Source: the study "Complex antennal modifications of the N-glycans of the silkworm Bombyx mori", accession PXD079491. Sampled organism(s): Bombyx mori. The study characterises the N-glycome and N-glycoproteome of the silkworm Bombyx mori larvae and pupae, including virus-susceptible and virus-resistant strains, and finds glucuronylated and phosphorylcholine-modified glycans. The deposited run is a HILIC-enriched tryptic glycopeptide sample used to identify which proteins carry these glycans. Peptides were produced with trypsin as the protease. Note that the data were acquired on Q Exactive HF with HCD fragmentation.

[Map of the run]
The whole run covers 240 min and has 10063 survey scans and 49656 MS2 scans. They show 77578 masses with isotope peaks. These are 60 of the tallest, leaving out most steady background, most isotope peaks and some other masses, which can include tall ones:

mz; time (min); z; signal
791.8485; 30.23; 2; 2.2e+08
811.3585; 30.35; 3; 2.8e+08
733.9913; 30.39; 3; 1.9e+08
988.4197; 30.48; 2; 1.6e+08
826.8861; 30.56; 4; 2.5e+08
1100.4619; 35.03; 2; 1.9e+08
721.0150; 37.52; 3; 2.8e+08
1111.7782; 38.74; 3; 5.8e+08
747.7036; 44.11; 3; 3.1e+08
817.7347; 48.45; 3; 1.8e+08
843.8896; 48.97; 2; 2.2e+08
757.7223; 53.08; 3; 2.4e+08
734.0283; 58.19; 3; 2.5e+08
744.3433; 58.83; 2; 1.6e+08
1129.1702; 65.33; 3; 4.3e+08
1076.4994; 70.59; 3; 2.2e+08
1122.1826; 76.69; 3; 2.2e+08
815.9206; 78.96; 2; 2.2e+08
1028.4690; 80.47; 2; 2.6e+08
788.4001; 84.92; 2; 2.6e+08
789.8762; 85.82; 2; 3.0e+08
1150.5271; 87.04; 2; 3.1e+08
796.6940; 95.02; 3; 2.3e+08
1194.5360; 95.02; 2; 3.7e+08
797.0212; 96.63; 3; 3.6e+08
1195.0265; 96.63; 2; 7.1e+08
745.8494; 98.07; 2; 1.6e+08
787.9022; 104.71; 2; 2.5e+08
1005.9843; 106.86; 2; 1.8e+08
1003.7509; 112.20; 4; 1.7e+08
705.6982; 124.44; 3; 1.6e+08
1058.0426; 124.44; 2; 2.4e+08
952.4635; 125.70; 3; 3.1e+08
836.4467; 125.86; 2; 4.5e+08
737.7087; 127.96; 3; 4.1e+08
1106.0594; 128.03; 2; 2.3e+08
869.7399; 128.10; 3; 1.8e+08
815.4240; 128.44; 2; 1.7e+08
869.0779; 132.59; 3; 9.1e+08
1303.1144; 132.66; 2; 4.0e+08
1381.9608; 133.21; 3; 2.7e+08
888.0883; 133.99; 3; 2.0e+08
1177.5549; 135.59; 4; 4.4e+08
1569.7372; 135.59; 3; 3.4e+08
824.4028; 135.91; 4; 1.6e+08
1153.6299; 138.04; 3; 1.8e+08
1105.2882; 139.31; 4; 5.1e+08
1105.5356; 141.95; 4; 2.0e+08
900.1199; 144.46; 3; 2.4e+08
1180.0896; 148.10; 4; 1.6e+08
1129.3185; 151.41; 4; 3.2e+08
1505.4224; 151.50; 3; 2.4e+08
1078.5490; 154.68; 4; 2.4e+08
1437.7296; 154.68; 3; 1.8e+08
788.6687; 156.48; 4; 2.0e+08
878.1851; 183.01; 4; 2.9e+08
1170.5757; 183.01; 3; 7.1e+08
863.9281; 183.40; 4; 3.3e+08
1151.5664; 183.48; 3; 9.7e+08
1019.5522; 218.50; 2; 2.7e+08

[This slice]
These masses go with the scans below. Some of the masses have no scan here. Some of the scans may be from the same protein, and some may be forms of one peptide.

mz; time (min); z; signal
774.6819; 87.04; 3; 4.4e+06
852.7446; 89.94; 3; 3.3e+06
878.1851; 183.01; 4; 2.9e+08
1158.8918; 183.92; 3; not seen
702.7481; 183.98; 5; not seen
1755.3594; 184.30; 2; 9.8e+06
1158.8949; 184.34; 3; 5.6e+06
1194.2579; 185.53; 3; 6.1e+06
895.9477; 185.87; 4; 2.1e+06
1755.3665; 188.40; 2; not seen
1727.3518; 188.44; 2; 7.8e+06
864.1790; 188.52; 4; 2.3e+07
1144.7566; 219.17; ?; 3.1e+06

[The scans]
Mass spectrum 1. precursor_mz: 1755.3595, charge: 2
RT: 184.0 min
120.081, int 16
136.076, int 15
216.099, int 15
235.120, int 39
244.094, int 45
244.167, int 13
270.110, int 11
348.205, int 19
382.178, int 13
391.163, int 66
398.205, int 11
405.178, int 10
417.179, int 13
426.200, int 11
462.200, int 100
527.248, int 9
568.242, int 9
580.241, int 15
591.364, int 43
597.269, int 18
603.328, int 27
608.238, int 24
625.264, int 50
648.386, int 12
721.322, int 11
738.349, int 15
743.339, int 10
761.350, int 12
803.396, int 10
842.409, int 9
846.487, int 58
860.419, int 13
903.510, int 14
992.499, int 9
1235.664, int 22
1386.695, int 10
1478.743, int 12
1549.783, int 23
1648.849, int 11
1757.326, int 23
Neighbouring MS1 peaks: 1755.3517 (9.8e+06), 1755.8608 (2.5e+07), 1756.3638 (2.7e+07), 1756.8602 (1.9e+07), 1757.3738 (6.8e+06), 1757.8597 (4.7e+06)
Identified fragments:
m/z 244.17: y2
m/z 591.36: y5
m/z 846.49: y8
m/z 1235.66: y12
m/z 1478.74: y14
m/z 1549.78: y15
m/z 1648.85: y16
m/z 1386.70: y27++
m/z 244.09: b2
m/z 391.16: b3
m/z 462.20: b4
m/z 625.26: b5
m/z 738.35: b6
m/z 216.10: a2
m/z 597.27: a5
m/z 235.12: int(PH)
m/z 270.11: int(GPD)
m/z 348.21: int(PHI)
m/z 382.18: int(FAY)
m/z 603.33: int(PSAPHI)
m/z 120.08: immonium F
m/z 136.08: immonium Y
Potential peptides:
  [+57.0215]-GEFAYIGPDGVTYAVTYVANEGGFQPSAPHIPK: uncertain
Protein: LCP18 (692371, O96052), if the peptide is right

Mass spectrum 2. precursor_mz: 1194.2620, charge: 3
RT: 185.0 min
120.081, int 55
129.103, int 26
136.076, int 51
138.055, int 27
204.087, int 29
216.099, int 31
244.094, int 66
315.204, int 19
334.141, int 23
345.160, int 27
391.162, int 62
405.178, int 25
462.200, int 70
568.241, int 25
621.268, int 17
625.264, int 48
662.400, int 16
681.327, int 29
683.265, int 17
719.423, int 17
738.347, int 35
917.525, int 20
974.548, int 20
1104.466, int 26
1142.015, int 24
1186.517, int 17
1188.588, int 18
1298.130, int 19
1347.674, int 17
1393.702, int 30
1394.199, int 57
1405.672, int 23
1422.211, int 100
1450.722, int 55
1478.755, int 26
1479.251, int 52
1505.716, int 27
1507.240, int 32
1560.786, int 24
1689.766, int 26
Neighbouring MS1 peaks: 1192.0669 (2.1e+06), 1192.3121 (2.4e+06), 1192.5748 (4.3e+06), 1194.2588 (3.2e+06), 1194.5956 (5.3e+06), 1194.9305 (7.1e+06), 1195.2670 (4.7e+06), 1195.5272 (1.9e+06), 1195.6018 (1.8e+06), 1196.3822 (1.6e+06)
Identified fragments:
m/z 315.20: y3
m/z 662.40: y6
m/z 917.53: y9
m/z 1393.70: y27++
m/z 1422.21: y28++
m/z 1478.76: y29++
m/z 244.09: b2
m/z 391.16: b3
m/z 462.20: b4
m/z 625.26: b5
m/z 738.35: b6
m/z 216.10: a2
m/z 1188.59: prec-NH3+++
m/z 120.08: immonium F
m/z 136.08: immonium Y
m/z 1394.20: y27++ isotope
m/z 1479.25: y29++ isotope
Potential peptides:
  [+57.0215]-GEFAYIGPDGVTYAVTYVANEGGFQPSAPHIPKA: outside chance
Protein: LCP18 (692371, O96052), if the peptide is right

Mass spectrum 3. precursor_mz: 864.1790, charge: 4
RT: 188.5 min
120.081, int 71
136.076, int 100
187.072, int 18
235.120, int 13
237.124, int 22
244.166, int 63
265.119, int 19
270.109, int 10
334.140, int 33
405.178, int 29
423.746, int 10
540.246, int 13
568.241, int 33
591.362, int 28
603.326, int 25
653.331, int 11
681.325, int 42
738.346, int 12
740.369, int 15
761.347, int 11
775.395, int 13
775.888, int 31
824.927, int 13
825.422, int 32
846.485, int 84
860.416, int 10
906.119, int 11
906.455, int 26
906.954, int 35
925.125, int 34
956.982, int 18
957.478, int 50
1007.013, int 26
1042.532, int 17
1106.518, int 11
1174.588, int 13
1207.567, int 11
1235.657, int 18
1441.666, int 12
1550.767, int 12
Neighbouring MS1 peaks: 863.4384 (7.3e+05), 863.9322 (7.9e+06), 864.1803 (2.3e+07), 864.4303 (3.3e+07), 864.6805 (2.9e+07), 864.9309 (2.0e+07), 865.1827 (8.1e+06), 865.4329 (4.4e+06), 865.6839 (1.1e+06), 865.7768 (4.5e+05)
Identified fragments:
m/z 244.17: y2
m/z 591.36: y5
m/z 846.49: y8
m/z 423.75: y8++
m/z 1235.66: y12
m/z 740.37: y14++
m/z 1550.77: y15
m/z 775.89: y15++
m/z 825.42: y16++
m/z 906.95: y17++
m/z 957.48: y18++
m/z 1007.01: y19++
m/z 1042.53: y20++
m/z 1174.59: y22++
m/z 906.12: y26+++
m/z 925.13: y27+++
m/z 187.07: b2
m/z 334.14: b3
m/z 405.18: b4
m/z 568.24: b5
m/z 681.33: b6
m/z 738.35: b7
m/z 1106.52: b11
m/z 1207.57: b12
m/z 1441.67: b14
m/z 540.25: a5
m/z 653.33: a6
m/z 235.12: int(PH)
m/z 237.12: int(TY-CO)
m/z 265.12: int(TY)
m/z 270.11: int(GPD)
m/z 603.33: int(PSAPHI)
m/z 120.08: immonium F
m/z 136.08: immonium Y
m/z 906.46: y26+++ isotope
Potential peptides:
  GEFAYIGPDGVTYAVTYVAN[+0.9840]EGGFQPSAPHIPK: probable
Protein: LCP18 (692371, O96052)

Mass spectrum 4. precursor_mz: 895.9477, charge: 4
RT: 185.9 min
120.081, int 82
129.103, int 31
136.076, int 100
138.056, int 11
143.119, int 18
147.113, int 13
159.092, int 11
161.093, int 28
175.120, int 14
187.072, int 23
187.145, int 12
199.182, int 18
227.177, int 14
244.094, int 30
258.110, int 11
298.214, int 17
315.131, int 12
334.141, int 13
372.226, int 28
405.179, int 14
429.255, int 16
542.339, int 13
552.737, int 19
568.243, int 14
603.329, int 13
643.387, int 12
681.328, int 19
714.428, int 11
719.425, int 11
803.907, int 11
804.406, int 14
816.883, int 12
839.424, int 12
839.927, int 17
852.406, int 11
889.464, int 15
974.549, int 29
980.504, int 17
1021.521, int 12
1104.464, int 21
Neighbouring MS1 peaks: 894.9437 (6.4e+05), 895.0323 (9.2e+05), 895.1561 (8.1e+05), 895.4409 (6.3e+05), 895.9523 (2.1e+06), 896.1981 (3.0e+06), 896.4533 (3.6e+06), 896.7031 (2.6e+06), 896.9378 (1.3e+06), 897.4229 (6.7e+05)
Identified fragments:
m/z 372.23: y3
m/z 719.43: y6
m/z 974.55: y9
m/z 803.91: y15++
m/z 839.42: y16++
m/z 187.07: b2
m/z 334.14: b3
m/z 405.18: b4
m/z 568.24: b5
m/z 681.33: b6
m/z 244.09: int(NE)
m/z 315.13: int(ANE)
m/z 603.33: int(PSAPHI)
m/z 120.08: immonium F
m/z 136.08: immonium Y
m/z 804.41: y15++ isotope
m/z 839.93: y16++ isotope
Potential peptides:
  GEFAYIGPDGVTYAVTYVANEGGFQPSAPHIPK[+57.0215]A: outside chance
Protein: LCP18 (692371, O96052), if the peptide is right

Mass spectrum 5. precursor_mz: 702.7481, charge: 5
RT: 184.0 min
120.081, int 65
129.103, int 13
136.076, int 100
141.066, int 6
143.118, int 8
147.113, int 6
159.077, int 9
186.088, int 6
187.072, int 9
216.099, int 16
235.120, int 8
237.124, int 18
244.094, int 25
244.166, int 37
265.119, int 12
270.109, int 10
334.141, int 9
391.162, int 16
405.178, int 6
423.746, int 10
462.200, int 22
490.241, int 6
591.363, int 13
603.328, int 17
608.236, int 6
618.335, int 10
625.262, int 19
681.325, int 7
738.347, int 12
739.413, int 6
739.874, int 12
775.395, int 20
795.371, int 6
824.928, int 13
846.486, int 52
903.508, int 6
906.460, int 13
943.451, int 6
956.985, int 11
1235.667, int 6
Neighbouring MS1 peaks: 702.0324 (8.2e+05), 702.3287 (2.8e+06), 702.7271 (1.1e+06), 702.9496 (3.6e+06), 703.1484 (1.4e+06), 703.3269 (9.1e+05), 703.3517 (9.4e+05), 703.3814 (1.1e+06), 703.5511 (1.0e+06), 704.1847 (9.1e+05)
Against scan 3, the neutral mass is about 56.02 Da heavier. Shared peaks include that scan's y2, y5, y8, y8++ and y12.
Identified fragments:
m/z 147.11: y1
m/z 244.17: y2
m/z 591.36: y5
m/z 846.49: y8
m/z 423.75: y8++
m/z 1235.67: y12
m/z 618.34: y12++
m/z 739.87: y14++
m/z 775.40: y15++
m/z 824.93: y16++
m/z 906.46: y17++
m/z 956.99: y18++
m/z 244.09: b2
m/z 391.16: b3
m/z 462.20: b4
m/z 625.26: b5
m/z 738.35: b6
m/z 795.37: b7
m/z 129.10: y1-H2O
m/z 216.10: a2
m/z 141.07: int(SA-H2O)
m/z 159.08: int(SA)
m/z 186.09: int(AN)
m/z 187.07: int(EG)
m/z 235.12: int(PH)
m/z 237.12: int(TY-CO)
m/z 265.12: int(TY)
m/z 270.11: int(GPD)
m/z 490.24: int(PSAPH)
m/z 603.33: int(PSAPHI)
m/z 120.08: immonium F
m/z 136.08: immonium Y
Potential peptides:
  [+57.0215]-GEFAYIGPDGVTYAVTYVANEGGFQPSAPHIPK: favoured
Protein: LCP18 (692371, O96052), if the peptide is right

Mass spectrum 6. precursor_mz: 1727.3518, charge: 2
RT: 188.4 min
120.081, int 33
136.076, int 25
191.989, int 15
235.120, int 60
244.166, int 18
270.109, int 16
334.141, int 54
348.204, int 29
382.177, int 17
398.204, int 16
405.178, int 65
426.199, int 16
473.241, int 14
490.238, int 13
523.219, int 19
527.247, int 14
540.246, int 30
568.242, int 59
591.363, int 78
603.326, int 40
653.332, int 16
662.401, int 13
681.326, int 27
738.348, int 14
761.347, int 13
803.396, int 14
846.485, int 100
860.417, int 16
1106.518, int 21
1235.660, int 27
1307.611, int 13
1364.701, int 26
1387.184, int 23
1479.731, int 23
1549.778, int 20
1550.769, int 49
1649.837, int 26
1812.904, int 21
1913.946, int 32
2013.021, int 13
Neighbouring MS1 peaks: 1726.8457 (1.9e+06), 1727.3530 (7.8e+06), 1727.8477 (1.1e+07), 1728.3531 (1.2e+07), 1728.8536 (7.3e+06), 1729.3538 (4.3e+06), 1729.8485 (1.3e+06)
Same neutral mass as scan 3, in a different charge state and at about the same time. Recurring here: that scan's b6, b7, b11, y2, y5, y8, y12 and y15.
Identified fragments:
m/z 244.17: y2
m/z 591.36: y5
m/z 662.40: y6
m/z 846.49: y8
m/z 1235.66: y12
m/z 1364.70: y13
m/z 1479.73: y14
m/z 1550.77: y15
m/z 1649.84: y16
m/z 1812.90: y17
m/z 1913.95: y18
m/z 2013.02: y19
m/z 1387.18: y27++
m/z 334.14: b3
m/z 405.18: b4
m/z 568.24: b5
m/z 681.33: b6
m/z 738.35: b7
m/z 1106.52: b11
m/z 540.25: a5
m/z 653.33: a6
m/z 235.12: int(PH)
m/z 270.11: int(GPD)
m/z 348.20: int(PHI)
m/z 382.18: int(FAY)
m/z 603.33: int(PSAPHI)
m/z 120.08: immonium F
m/z 136.08: immonium Y
Potential peptides:
  GEFAYIGPDGVTYAVTYVAN[+0.9840]EGGFQPSAPHIPK: secure
Protein: LCP18 (692371, O96052)

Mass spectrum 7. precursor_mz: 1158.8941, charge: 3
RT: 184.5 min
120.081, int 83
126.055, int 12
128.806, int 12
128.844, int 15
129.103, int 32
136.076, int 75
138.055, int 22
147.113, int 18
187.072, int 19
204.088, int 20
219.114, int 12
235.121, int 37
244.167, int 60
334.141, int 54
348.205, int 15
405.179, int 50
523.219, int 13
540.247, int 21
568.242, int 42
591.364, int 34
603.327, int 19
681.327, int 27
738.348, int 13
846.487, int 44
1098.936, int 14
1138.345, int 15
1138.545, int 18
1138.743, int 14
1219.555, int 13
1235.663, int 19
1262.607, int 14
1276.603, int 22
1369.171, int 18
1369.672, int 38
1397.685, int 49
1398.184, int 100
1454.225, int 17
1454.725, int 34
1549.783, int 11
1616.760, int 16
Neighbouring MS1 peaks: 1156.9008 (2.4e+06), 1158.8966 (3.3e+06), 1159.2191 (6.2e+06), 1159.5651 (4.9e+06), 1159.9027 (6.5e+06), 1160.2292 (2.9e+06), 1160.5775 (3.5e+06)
Identified fragments:
m/z 147.11: y1
m/z 244.17: y2
m/z 591.36: y5
m/z 846.49: y8
m/z 1235.66: y12
m/z 1549.78: y15
m/z 1369.17: y26++
m/z 1397.69: y27++
m/z 1454.23: y28++
m/z 187.07: b2
m/z 334.14: b3
m/z 405.18: b4
m/z 568.24: b5
m/z 681.33: b6
m/z 738.35: b7
m/z 129.10: y1-H2O
m/z 540.25: a5
m/z 219.11: int(FA)
m/z 235.12: int(PH)
m/z 348.21: int(PHI)
m/z 603.33: int(PSAPHI)
m/z 120.08: immonium F
m/z 136.08: immonium Y
m/z 1369.67: y26++ isotope
m/z 1398.18: y27++ isotope
m/z 1454.73: y28++ isotope
Potential peptides:
  GEFAYIGPDGVTYAVTYVANEGGFQPSAPHIPK plus a sodium ion in place of a proton (+21.982 Da), site not determined: uncertain
Protein: LCP18 (692371, O96052), if the peptide is right

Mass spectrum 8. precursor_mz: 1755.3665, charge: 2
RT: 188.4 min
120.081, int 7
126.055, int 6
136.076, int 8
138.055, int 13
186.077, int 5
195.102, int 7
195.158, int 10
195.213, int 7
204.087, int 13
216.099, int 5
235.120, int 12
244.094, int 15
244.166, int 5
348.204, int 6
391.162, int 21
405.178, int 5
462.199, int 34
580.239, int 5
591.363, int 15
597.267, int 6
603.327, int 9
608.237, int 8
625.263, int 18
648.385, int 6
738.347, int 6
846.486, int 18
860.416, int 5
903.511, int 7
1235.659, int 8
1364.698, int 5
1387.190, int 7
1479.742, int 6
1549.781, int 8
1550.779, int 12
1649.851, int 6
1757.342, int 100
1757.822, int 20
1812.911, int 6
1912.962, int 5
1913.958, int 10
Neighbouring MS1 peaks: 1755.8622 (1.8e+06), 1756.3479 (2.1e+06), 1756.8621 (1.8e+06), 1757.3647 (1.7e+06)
Identified fragments:
m/z 244.17: y2
m/z 591.36: y5
m/z 846.49: y8
m/z 1235.66: y12
m/z 1364.70: y13
m/z 1549.78: y15
m/z 1912.96: y18
m/z 244.09: b2
m/z 391.16: b3
m/z 462.20: b4
m/z 625.26: b5
m/z 738.35: b6
m/z 216.10: a2
m/z 597.27: a5
m/z 348.20: int(PHI)
m/z 603.33: int(PSAPHI)
m/z 120.08: immonium F
m/z 136.08: immonium Y
m/z 1550.78: y15 isotope
m/z 1913.96: y18 isotope
Potential peptides:
  [+57.0215]-GEFAYIGPDGVTYAVTYVANEGGFQPSAPHIPK: uncertain
Protein: LCP18 (692371, O96052), if the peptide is right

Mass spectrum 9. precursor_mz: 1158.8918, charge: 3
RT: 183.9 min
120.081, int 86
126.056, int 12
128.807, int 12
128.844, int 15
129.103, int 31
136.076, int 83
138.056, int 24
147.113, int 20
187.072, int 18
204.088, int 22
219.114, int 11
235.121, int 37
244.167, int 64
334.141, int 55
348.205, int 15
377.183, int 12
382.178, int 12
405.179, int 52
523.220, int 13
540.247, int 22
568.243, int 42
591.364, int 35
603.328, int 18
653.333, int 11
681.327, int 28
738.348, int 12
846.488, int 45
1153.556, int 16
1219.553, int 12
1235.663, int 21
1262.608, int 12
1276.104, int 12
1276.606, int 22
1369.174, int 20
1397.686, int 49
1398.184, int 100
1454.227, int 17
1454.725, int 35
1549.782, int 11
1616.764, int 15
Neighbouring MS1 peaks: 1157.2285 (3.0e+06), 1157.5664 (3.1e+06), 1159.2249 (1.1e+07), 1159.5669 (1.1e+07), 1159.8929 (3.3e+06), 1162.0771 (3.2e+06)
Identified fragments:
m/z 147.11: y1
m/z 244.17: y2
m/z 591.36: y5
m/z 846.49: y8
m/z 1235.66: y12
m/z 1549.78: y15
m/z 1369.17: y26++
m/z 1397.69: y27++
m/z 1454.23: y28++
m/z 187.07: b2
m/z 334.14: b3
m/z 405.18: b4
m/z 568.24: b5
m/z 681.33: b6
m/z 738.35: b7
m/z 129.10: y1-H2O
m/z 377.18: a4
m/z 540.25: a5
m/z 653.33: a6
m/z 219.11: int(FA)
m/z 235.12: int(PH)
m/z 348.21: int(PHI)
m/z 382.18: int(FAY)
m/z 603.33: int(PSAPHI)
m/z 120.08: immonium F
m/z 136.08: immonium Y
m/z 1398.18: y27++ isotope
m/z 1454.73: y28++ isotope
Potential peptides:
  GEFAYIGPDGVTYAVTYVANEGGFQPSAPHIPK + a sodium ion in place of a proton (+21.982 Da) (site open): uncertain
Protein: LCP18 (692371, O96052), if the peptide is right

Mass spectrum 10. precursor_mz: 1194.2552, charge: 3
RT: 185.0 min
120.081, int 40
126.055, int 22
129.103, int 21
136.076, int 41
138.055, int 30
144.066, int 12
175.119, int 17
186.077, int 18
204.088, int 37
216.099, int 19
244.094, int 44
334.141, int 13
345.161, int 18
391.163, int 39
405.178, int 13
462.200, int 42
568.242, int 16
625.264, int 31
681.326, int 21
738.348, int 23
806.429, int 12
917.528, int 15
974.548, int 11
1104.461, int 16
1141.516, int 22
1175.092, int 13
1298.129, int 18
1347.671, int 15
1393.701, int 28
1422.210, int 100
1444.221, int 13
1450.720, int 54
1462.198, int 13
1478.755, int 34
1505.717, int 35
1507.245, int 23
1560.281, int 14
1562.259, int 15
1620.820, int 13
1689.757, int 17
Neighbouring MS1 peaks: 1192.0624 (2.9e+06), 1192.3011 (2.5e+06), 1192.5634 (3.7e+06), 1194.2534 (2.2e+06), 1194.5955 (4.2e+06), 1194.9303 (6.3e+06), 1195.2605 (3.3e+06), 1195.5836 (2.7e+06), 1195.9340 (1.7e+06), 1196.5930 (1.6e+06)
Identified fragments:
m/z 917.53: y9
m/z 1620.82: y16
m/z 1393.70: y27++
m/z 1422.21: y28++
m/z 1478.76: y29++
m/z 1560.28: y30++
m/z 244.09: b2
m/z 391.16: b3
m/z 462.20: b4
m/z 625.26: b5
m/z 738.35: b6
m/z 216.10: a2
m/z 120.08: immonium F
m/z 136.08: immonium Y
Potential peptides:
  [+57.0215]-GEFAYIGPDGVTYAVTYVANEGGFQPSAPHIPKA: outside chance
Protein: LCP18 (692371, O96052), if the peptide is right

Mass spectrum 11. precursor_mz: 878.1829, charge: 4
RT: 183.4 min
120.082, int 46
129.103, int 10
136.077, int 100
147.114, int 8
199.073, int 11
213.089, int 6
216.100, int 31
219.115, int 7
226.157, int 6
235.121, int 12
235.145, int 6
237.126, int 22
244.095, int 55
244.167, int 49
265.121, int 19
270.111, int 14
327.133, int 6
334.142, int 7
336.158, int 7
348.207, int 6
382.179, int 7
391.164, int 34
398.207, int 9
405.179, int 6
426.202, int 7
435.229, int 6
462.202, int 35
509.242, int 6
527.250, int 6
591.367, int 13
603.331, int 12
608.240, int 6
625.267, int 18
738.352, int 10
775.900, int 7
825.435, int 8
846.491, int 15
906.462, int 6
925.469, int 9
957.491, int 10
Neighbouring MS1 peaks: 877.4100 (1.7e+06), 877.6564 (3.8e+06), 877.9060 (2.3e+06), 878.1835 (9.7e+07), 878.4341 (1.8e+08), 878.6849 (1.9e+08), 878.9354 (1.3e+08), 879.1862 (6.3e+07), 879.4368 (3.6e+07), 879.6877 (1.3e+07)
Identified fragments:
m/z 147.11: y1
m/z 244.17: y2
m/z 591.37: y5
m/z 846.49: y8
m/z 906.46: y17++
m/z 244.10: b2
m/z 391.16: b3
m/z 462.20: b4
m/z 625.27: b5
m/z 738.35: b6
m/z 129.10: y1-H2O
m/z 226.16: y2-H2O
m/z 216.10: a2
m/z 213.09: int(PD)
m/z 219.12: int(FA)
m/z 235.12: int(PH)
m/z 237.13: int(TY-CO)
m/z 265.12: int(TY)
m/z 270.11: int(GPD)
m/z 327.13: int(GPDG)
m/z 336.16: int(TYA)
m/z 348.21: int(PHI)
m/z 382.18: int(FAY)
m/z 435.23: int(VTYA)
m/z 603.33: int(PSAPHI)
m/z 120.08: immonium F
m/z 136.08: immonium Y
Potential peptides:
  [+57.0215]-GEFAYIGPDGVTYAVTYVANEGGFQPSAPHIPK: outside chance
Protein: LCP18 (692371, O96052), if the peptide is right

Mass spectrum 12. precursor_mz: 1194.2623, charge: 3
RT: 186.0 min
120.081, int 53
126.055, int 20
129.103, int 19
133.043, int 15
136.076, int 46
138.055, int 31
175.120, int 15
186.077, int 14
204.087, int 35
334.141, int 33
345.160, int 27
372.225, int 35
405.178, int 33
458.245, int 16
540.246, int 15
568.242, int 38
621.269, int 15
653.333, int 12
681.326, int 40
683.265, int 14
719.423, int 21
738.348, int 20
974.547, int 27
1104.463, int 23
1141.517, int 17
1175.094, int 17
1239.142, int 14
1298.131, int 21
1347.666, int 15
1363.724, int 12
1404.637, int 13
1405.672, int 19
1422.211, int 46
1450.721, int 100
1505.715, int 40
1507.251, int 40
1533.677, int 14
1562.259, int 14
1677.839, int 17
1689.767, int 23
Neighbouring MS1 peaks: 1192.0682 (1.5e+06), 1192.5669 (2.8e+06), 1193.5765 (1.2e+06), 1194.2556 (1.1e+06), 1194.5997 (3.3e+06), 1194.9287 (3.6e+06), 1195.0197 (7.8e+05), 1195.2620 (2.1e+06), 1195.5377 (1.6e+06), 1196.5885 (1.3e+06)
Identified fragments:
m/z 372.23: y3
m/z 719.42: y6
m/z 974.55: y9
m/z 1363.72: y13
m/z 1677.84: y16
m/z 1422.21: y27++
m/z 1450.72: y28++
m/z 1507.25: y29++
m/z 334.14: b3
m/z 405.18: b4
m/z 568.24: b5
m/z 681.33: b6
m/z 738.35: b7
m/z 540.25: a5
m/z 653.33: a6
m/z 120.08: immonium F
m/z 136.08: immonium Y
Potential peptides:
  GEFAYIGPDGVTYAVTYVANEGGFQPSAPHIPK[+57.0215]A: outside chance
Protein: LCP18 (692371, O96052), if the peptide is right

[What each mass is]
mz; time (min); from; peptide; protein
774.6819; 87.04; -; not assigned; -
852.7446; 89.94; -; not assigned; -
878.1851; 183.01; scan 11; [+57.0215]-GEFAYIGPDGVTYAVTYVANEGGFQPSAPHIPK (only a guess); LCP18 (O96052), if the peptide is right
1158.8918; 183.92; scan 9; GEFAYIGPDGVTYAVTYVANEGGFQPSAPHIPK and a sodium ion in place of a proton (+21.982 Da), position not fixed by the fragments (only a guess); LCP18 (O96052), if the peptide is right
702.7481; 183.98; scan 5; [+57.0215]-GEFAYIGPDGVTYAVTYVANEGGFQPSAPHIPK (uncertain); LCP18 (O96052), if the peptide is right
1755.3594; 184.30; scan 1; [+57.0215]-GEFAYIGPDGVTYAVTYVANEGGFQPSAPHIPK (only a guess); LCP18 (O96052), if the peptide is right
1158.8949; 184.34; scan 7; GEFAYIGPDGVTYAVTYVANEGGFQPSAPHIPK plus a sodium ion in place of a proton (+21.982 Da), site not determined (only a guess); LCP18 (O96052), if the peptide is right
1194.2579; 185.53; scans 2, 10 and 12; [+57.0215]-GEFAYIGPDGVTYAVTYVANEGGFQPSAPHIPKA (only a guess); LCP18 (O96052), if the peptide is right
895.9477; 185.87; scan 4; GEFAYIGPDGVTYAVTYVANEGGFQPSAPHIPK[+57.0215]A (only a guess); LCP18 (O96052), if the peptide is right
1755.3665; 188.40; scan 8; [+57.0215]-GEFAYIGPDGVTYAVTYVANEGGFQPSAPHIPK (only a guess); LCP18 (O96052), if the peptide is right
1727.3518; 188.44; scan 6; GEFAYIGPDGVTYAVTYVAN[+0.9840]EGGFQPSAPHIPK; LCP18 (O96052)
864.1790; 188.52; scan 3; GEFAYIGPDGVTYAVTYVAN[+0.9840]EGGFQPSAPHIPK; LCP18 (O96052)
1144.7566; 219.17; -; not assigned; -